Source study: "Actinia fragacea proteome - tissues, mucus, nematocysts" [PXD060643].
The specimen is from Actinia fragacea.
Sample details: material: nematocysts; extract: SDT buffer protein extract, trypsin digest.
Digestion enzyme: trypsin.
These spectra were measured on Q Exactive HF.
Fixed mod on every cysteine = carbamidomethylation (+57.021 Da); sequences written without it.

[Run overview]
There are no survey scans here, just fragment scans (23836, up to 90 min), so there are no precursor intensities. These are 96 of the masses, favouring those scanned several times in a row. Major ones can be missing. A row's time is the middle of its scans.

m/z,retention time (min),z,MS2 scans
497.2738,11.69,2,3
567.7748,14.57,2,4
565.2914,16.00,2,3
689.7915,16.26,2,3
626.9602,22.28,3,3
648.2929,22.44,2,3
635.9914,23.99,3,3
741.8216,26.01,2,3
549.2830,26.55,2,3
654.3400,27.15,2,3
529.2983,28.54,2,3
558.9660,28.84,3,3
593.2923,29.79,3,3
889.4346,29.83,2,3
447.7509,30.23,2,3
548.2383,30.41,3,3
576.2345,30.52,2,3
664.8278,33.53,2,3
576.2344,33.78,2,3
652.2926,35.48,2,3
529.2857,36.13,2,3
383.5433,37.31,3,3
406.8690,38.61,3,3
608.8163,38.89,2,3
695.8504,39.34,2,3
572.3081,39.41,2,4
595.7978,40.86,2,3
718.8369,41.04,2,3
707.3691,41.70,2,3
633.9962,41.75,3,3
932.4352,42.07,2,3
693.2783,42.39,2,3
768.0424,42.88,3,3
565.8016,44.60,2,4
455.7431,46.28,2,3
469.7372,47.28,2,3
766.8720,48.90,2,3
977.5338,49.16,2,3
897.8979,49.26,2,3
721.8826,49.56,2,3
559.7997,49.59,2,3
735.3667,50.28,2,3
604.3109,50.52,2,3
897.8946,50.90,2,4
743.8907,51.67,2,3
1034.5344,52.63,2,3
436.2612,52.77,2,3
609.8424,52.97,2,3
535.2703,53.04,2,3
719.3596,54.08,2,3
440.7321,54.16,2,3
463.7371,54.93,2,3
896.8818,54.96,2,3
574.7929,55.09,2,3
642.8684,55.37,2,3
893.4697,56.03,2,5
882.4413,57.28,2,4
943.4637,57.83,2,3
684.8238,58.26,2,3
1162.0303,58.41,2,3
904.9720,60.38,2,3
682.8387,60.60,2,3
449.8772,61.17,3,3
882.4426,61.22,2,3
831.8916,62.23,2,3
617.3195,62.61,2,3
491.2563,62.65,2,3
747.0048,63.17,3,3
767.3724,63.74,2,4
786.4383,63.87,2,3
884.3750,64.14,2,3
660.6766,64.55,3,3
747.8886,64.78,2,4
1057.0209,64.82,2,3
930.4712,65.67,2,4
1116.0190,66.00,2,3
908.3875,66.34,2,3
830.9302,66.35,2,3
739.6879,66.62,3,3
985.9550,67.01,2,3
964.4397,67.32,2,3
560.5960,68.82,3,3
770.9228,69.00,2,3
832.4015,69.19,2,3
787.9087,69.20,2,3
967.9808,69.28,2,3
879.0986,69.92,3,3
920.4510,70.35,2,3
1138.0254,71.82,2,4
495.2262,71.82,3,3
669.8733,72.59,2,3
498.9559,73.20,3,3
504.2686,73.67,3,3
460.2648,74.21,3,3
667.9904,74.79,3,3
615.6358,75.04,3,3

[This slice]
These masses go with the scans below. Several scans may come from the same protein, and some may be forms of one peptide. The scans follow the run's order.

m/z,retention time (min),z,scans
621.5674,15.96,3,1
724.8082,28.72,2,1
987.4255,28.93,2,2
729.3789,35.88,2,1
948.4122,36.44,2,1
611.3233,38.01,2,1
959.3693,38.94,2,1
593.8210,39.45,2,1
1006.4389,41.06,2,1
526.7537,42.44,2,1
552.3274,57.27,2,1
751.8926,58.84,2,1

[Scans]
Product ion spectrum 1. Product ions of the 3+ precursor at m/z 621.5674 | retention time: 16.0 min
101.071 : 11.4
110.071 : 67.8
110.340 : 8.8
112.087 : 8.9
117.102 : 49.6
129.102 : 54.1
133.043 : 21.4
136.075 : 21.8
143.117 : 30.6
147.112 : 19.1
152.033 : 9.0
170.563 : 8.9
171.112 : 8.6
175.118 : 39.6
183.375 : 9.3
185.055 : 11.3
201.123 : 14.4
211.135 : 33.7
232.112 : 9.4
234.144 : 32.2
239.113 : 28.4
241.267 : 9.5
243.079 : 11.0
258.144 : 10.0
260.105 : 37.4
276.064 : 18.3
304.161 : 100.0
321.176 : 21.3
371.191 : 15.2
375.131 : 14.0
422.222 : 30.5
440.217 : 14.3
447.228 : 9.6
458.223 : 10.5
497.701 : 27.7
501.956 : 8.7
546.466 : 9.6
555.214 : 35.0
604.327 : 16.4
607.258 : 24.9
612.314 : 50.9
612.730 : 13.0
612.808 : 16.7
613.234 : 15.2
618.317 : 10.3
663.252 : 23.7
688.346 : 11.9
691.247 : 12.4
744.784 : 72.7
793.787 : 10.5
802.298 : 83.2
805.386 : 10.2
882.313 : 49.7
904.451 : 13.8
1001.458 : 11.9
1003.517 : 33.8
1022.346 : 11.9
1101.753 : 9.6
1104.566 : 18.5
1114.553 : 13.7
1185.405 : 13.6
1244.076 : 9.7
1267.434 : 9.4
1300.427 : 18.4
Match: VCDYTDDCGDRSDER [very strong, 99%]
Peak assignments:
112.087,Imm-R-17
133.043,Imm-C(cam)
136.075,Imm-Y
175.118,y1
232.112,a2
260.105,b2
304.161,y2
375.131,b3
497.701,y8^2+
555.214,y9^2+
612.730,y10^2+
613.234,y10^2+ isotope
663.252,y11^2+
744.784,y12^2+
793.787,y13-17^2+
802.298,y13^2+
882.313,y14^2+

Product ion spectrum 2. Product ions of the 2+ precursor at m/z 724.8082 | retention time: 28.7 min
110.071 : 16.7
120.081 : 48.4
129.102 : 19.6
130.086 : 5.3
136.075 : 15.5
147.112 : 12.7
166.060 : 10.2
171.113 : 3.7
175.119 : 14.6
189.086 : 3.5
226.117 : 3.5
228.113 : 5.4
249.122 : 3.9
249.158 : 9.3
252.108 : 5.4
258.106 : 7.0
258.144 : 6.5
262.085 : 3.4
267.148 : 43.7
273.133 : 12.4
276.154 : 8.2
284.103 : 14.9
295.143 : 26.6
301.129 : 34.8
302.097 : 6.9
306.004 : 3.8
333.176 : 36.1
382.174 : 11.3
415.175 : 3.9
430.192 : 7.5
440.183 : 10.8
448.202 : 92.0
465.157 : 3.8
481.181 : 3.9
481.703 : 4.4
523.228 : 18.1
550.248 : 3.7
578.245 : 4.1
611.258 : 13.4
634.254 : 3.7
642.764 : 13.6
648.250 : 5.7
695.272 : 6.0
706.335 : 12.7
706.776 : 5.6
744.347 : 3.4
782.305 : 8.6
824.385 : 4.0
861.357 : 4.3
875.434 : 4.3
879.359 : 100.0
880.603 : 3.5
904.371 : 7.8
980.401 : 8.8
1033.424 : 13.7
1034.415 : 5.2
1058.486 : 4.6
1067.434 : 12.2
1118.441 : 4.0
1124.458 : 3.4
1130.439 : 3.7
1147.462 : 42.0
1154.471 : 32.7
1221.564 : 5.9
Match: FFSSTPSGDTSCR [very strong, 99%]
Peak assignments:
120.081,Imm-F
175.119,y1
189.086,internal ST
267.148,a2
295.143,b2
382.174,b3
440.183,y8^2+
481.703,y9-18^2+
523.228,y4
642.764,y12-17^2+
695.272,y6
782.305,y7
861.357,y8-18
879.359,y8
980.401,y9
1067.434,y10
1154.471,y11

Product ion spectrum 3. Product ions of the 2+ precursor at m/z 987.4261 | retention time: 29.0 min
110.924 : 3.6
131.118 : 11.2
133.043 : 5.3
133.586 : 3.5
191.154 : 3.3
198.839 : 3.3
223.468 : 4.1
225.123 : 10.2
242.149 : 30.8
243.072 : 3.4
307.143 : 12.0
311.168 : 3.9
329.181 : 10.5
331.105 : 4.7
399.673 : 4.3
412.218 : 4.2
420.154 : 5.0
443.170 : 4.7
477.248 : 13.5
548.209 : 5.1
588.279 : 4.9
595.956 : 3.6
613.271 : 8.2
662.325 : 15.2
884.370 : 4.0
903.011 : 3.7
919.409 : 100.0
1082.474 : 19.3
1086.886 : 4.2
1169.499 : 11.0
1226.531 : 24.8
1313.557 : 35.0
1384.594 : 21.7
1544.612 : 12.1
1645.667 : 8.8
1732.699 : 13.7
Match: IQSTCASGSYPCGQGICK [very strong, 99%]
Peak assignments:
133.043,Imm-C(cam)
225.123,b2-17
242.149,b2
307.143,y2
311.168,b3-18
329.181,b3
412.218,b4-18
420.154,internal STCA
443.170,internal PCGQ
477.248,y4
588.279,y5-17
613.271,internal PCGQGI
662.325,y6
919.409,y8
1082.474,y9
1169.499,y10
1226.531,y11
1313.557,y12
1384.594,y13
1544.612,y14
1645.667,y15
1732.699,y16

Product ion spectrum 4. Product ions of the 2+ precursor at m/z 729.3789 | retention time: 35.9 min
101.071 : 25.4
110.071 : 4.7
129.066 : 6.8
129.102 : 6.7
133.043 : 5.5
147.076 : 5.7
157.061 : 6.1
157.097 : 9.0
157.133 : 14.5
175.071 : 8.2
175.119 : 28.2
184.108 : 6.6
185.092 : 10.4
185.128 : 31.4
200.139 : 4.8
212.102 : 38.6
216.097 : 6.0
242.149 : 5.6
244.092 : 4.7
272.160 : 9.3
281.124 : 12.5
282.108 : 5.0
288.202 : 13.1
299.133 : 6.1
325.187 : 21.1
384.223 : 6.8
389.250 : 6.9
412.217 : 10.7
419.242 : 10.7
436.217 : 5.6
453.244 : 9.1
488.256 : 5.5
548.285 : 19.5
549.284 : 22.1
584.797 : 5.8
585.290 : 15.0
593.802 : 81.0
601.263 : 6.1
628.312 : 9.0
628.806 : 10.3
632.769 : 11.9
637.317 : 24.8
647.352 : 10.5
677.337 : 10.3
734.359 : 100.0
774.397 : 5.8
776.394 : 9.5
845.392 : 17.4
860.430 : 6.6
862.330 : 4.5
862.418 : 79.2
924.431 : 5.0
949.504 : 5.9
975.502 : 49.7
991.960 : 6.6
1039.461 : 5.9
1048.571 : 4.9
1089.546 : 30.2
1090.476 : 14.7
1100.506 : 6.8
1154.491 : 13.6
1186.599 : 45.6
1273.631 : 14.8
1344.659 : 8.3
Match: LASPNLQGQCTLR [very strong, 99%]
Peak assignments:
101.071,Imm-Q
133.043,Imm-C(cam)
157.097,internal SP-28
157.133,a2
175.119,y1
184.108,internal PN-28
185.092,internal SP
185.128,b2
212.102,internal PN
242.149,internal LQ
272.160,b3
281.124,internal SPN-18
288.202,y2
299.133,internal SPN
325.187,internal PNL
389.250,y3
412.217,internal SPNL
453.244,internal PNLQ
488.256,y8^2+
549.284,y4
584.797,y10-18^2+
585.290,y10-17^2+
593.802,y10^2+
628.312,y11-18^2+
628.806,y11-17^2+
637.317,y11^2+
677.337,y5
734.359,y6
845.392,y7-17
862.418,y7
975.502,y8
1089.546,y9
1186.599,y10
1273.631,y11
1344.659,y12

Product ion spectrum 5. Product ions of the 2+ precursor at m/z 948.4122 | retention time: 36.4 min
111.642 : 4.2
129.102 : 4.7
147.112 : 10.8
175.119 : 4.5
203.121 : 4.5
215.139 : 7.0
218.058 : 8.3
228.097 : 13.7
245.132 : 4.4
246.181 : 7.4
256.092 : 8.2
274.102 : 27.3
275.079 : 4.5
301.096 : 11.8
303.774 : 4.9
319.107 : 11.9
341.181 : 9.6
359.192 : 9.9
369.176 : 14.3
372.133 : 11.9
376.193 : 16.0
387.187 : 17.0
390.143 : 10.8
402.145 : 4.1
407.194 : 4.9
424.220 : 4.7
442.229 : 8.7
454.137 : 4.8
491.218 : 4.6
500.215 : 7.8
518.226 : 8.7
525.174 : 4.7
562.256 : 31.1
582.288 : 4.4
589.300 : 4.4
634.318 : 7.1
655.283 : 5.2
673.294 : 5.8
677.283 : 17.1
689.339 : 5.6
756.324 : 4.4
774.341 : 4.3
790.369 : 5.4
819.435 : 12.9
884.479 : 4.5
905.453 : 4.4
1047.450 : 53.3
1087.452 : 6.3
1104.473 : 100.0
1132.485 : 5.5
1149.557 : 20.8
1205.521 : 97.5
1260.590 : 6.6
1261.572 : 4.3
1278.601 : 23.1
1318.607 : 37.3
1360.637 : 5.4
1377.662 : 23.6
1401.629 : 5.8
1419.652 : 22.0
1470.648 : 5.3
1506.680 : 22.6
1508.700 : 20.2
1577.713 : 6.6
Match: GCTASTLTGPCIDADNSR [very strong, 99%]
Peak assignments:
175.119,y1
215.139,internal TL
218.058,b2
301.096,b3-18
319.107,b3
372.133,b4-18
376.193,y3
390.143,b4
491.218,y4
562.256,y5
673.294,b7-18
677.283,y6
774.341,b8-18
790.369,y7
1047.450,y9
1087.452,y10-17
1104.473,y10
1205.521,y11
1318.607,y12
1401.629,y13-18
1419.652,y13
1506.680,y14
1577.713,y15

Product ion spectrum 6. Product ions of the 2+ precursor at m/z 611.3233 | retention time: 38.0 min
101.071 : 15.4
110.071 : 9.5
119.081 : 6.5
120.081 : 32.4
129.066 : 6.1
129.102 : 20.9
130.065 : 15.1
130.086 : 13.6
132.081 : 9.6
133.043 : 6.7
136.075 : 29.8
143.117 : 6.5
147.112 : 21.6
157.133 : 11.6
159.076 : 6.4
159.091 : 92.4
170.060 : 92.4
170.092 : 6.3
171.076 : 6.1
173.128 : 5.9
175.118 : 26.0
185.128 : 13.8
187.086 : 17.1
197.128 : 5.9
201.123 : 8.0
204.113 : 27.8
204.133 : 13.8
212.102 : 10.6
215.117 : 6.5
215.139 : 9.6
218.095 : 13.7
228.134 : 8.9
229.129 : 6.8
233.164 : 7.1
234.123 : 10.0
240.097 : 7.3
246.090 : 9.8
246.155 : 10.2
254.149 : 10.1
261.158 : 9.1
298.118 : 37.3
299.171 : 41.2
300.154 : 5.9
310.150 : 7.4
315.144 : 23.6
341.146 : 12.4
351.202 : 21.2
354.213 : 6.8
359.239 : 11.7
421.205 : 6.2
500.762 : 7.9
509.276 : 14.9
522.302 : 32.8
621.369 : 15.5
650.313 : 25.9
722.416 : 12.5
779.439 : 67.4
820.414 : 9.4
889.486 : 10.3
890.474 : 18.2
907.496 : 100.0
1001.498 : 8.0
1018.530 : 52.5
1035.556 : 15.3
Match: WQQGTVYIAR [very strong, 99%]
Peak assignments:
101.071,Imm-Q
136.075,Imm-Y
157.133,internal IA-28
159.076,internal GT
159.091,Imm-W
173.128,internal TV-28
175.118,y1
185.128,internal IA
201.123,internal TV
229.129,y2-17
246.155,y2
298.118,b2-17
315.144,b2
359.239,y3
421.205,internal GTVY
509.276,y9-18^2+
522.302,y4
621.369,y5
722.416,y6
779.439,y7
889.486,y8-18
890.474,y8-17
907.496,y8
1018.530,y9-17
1035.556,y9

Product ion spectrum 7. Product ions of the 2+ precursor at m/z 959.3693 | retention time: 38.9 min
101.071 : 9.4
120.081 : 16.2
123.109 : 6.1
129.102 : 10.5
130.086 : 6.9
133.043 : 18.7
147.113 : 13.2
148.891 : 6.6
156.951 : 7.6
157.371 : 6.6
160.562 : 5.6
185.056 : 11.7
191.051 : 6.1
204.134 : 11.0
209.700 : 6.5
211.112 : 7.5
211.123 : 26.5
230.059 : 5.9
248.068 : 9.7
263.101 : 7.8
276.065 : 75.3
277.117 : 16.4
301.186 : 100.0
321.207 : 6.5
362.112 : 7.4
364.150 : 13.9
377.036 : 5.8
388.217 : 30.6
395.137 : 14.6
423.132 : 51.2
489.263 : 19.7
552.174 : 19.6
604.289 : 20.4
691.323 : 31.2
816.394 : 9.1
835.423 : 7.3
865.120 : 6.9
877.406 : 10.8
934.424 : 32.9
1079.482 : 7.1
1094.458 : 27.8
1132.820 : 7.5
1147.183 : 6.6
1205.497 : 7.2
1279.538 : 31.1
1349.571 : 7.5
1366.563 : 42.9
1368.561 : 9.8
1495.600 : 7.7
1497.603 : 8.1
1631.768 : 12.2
Match: CDFESGQCGWSDTSPGK [very strong, 99%]
Peak assignments:
101.071,Imm-Q
120.081,Imm-F
129.102,y1-18
130.086,y1-17
133.043,a1
147.113,y1
204.134,y2
248.068,a2
263.101,internal DF
276.065,b2
277.117,internal FE
301.186,y3
364.150,internal FES
388.217,y4
395.137,a3
423.132,b3
489.263,y5
552.174,b4
604.289,y6
691.323,y7
877.406,y8
934.424,y9
1094.458,y10
1205.497,y11-17
1279.538,y12
1366.563,y13
1495.600,y14

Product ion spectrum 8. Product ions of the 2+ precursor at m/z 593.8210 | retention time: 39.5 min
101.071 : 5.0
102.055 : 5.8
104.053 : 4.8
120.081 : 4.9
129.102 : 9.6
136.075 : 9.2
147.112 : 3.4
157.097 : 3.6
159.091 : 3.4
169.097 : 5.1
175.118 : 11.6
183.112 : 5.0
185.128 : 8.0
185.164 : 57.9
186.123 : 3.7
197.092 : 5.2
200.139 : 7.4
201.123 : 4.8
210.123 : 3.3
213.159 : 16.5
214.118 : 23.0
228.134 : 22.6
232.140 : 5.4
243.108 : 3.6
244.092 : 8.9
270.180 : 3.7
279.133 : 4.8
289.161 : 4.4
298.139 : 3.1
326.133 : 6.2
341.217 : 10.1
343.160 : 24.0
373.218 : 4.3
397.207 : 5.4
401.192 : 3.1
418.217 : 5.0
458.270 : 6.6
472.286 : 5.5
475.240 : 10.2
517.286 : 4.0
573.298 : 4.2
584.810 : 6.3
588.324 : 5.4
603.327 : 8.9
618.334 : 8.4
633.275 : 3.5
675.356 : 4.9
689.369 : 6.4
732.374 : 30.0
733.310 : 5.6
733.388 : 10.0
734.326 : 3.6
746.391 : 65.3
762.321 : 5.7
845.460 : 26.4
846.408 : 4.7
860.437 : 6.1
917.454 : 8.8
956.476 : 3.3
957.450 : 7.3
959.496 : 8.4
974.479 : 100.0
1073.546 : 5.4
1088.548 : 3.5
Match: LVGGQGSIWNR [very strong, 99%]
Peak assignments:
101.071,Imm-Q
129.102,internal VG-28
157.097,internal VG
159.091,Imm-W
175.118,y1
183.112,internal SI-18
185.164,a2
201.123,internal SI
213.159,b2
214.118,internal VGG
243.108,internal GGQ
270.180,b3
289.161,y2
475.240,y3
584.810,prec-18^2+
588.324,y4
675.356,y5
732.374,y6
860.437,y7
917.454,y8
957.450,y9-17
974.479,y9
1073.546,y10

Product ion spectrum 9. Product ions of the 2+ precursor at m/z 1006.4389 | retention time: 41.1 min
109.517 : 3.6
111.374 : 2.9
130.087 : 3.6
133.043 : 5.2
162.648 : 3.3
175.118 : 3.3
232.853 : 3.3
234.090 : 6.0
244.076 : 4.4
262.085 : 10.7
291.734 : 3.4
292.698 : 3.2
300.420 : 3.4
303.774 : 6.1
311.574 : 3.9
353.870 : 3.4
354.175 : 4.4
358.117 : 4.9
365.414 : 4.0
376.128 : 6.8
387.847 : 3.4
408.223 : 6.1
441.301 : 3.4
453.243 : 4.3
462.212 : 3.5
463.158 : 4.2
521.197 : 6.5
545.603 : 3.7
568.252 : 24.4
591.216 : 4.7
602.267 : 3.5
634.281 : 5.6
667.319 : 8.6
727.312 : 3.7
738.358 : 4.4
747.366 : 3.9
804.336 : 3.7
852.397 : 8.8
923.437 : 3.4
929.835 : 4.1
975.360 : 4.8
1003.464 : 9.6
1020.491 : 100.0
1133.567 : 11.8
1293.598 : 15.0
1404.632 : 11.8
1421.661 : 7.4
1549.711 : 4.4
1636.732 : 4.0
Match: CTNSQQCIPANAVCNFK [very strong, 99%]
Peak assignments:
130.087,y1-17
133.043,a1
234.090,a2
244.076,b2-18
262.085,b2
354.175,internal PANA
358.117,b3-18
376.128,b3
408.223,y3
453.243,internal PANAV
463.158,b4
568.252,y4
591.216,b5
667.319,y5
738.358,y6
852.397,y7
923.437,y8
975.360,b8-17
1003.464,y9-17
1020.491,y9
1133.567,y10
1293.598,y11
1404.632,y12-17
1421.661,y12
1549.711,y13
1636.732,y14

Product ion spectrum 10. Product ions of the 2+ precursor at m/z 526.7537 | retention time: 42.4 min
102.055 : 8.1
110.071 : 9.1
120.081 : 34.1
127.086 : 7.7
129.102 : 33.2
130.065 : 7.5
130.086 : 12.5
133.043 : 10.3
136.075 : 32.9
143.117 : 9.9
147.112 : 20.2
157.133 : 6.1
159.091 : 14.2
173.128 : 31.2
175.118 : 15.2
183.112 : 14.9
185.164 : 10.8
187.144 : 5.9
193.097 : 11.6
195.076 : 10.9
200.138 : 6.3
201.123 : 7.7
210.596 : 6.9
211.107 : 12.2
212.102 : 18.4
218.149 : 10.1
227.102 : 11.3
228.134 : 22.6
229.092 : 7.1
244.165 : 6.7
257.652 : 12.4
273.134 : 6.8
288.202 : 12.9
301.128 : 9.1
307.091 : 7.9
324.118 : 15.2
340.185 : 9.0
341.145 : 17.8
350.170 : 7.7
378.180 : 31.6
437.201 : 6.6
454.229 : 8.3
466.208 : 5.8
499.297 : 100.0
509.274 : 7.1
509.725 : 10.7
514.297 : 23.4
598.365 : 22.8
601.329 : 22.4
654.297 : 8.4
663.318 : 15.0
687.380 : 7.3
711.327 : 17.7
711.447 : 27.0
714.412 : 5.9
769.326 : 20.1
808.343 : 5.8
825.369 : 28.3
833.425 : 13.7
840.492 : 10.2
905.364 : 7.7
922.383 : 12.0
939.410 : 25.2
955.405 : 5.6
Match: INNWFCAK [very strong, 99%]
Peak assignments:
120.081,Imm-F
129.102,y1-18
130.086,y1-17
133.043,Imm-C(cam)
147.112,y1
159.091,Imm-W
200.138,a2
201.123,y2-17
211.107,b2-17
218.149,y2
228.134,b2
378.180,y3
711.327,y5
808.343,y6-17
825.369,y6
922.383,y7-17
939.410,y7
Apparently also in the isolation window: NPELVPGIGR (2+, m/z 526.30): y1 175.118, b2 212.102, b3 341.145, b4 454.229, y5 499.297, y6 598.365, y7 711.447, y8 840.492

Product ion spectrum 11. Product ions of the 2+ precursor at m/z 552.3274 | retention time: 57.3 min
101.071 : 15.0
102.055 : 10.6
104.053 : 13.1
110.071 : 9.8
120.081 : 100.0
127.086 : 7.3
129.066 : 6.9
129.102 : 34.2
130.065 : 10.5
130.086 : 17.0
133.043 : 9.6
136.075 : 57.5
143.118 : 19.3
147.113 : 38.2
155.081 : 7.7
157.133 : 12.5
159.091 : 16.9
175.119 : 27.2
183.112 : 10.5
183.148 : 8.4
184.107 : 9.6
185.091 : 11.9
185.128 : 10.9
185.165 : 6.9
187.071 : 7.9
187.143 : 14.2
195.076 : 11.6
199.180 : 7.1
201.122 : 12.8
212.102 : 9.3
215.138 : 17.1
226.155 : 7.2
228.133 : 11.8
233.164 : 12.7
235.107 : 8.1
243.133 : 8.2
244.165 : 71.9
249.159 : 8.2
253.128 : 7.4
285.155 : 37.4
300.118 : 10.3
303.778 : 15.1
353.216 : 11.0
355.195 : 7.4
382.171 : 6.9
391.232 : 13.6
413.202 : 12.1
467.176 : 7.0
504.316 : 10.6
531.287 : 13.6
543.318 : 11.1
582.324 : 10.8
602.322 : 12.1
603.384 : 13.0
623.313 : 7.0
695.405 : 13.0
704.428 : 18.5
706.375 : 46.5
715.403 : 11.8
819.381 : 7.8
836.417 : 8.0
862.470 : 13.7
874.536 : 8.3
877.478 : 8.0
Match: QTGLTVLFPK [very strong, 99%]
Peak assignments:
101.071,a1
120.081,Imm-F
129.102,y1-18
130.086,y1-17
147.113,y1
212.102,b2-18
226.155,y2-18
244.165,y2
391.232,y3
504.316,y4
543.318,prec-18^2+
582.324,b6-18
603.384,y5
695.405,b7-18
704.428,y6
874.536,y8

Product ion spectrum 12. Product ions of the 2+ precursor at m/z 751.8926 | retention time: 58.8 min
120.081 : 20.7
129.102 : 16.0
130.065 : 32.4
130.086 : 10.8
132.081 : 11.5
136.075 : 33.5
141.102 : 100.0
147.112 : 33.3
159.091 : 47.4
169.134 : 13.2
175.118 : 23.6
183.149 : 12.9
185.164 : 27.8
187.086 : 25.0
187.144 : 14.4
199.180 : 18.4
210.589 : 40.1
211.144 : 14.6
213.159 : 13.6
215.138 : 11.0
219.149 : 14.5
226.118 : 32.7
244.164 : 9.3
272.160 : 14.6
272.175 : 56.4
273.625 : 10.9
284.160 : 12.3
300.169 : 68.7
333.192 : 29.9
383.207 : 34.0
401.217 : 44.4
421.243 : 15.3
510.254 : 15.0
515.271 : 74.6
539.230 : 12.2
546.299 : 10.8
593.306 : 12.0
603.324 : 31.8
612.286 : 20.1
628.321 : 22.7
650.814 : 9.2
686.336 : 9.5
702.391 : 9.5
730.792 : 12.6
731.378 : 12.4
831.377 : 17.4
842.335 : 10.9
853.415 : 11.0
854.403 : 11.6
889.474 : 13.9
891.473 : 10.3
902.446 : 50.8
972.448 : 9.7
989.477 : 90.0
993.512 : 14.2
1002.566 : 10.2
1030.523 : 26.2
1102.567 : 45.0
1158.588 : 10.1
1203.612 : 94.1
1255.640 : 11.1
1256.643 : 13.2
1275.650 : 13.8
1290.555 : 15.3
Match: IWTLSGNQGNVWK [very strong, 99%]
Peak assignments:
129.102,y1-18
130.086,y1-17
147.112,y1
159.091,Imm-W
187.144,internal TL-28
215.138,internal TL
272.175,a2
300.169,b2
333.192,y2
383.207,b3-18
401.217,b3
546.299,y4
593.306,y11-18^2+
603.324,y5
686.336,y12-18^2+
731.378,y6
902.446,y8
972.448,y9-17
989.477,y9
1102.567,y10
1203.612,y11

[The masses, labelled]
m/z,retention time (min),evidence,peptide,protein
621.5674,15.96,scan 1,VCDYTDDCGDRSDER,MAM and LDL-receptor class A domain-containing protein 2-like (A0A6P8I808)
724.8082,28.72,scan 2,FFSSTPSGDTSCR,MAM and LDL-receptor class A domain-containing protein 2-like (A0A6P8I808)
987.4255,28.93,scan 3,IQSTCASGSYPCGQGICK,MAM and LDL-receptor class A domain-containing protein 2-like (A0A6P8I808)
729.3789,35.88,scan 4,LASPNLQGQCTLR,MAM and LDL-receptor class A domain-containing protein 2-like (A0A6P8I808)
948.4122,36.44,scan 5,GCTASTLTGPCIDADNSR,MAM and LDL-receptor class A domain-containing protein 2-like (A0A6P8I808)
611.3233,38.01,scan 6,WQQGTVYIAR,MAM and LDL-receptor class A domain-containing protein 2-like (A0A6P8I808)
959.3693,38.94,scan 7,CDFESGQCGWSDTSPGK,MAM and LDL-receptor class A domain-containing protein 2-like (A0A6P8I808)
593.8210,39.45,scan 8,LVGGQGSIWNR,MAM and LDL-receptor class A domain-containing protein 2-like (A0A6P8I808)
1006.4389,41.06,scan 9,CTNSQQCIPANAVCNFK,MAM and LDL-receptor class A domain-containing protein 2-like (A0A6P8I808)
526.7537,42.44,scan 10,INNWFCAK,MAM and LDL-receptor class A domain-containing protein 2-like (A0A6P8I808)
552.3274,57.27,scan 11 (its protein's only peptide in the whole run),QTGLTVLFPK,Uncharacterized protein LOC116294117 (A0A6P8HXW1) (rests on one peptide)
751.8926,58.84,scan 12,IWTLSGNQGNVWK,MAM and LDL-receptor class A domain-containing protein 2-like (A0A6P8I808)

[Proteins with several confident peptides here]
- Scans 1, 2, 3, 4, 5, 6, 7, 8, 9, 10 and 12: 11 peptides of MAM and LDL-receptor class A domain-containing protein 2-like (LOC116297172, A0A6P8I808, Actinia tenebrosa). These scans cover residues 5211-5220, 5278-5292, 5368-5380, 5521-5537, 5912-5928, 6256-6268, 6392-6409, 6633-6645, 7106-7116, 9125-9132 and 9269-9286 of its 9520 residues.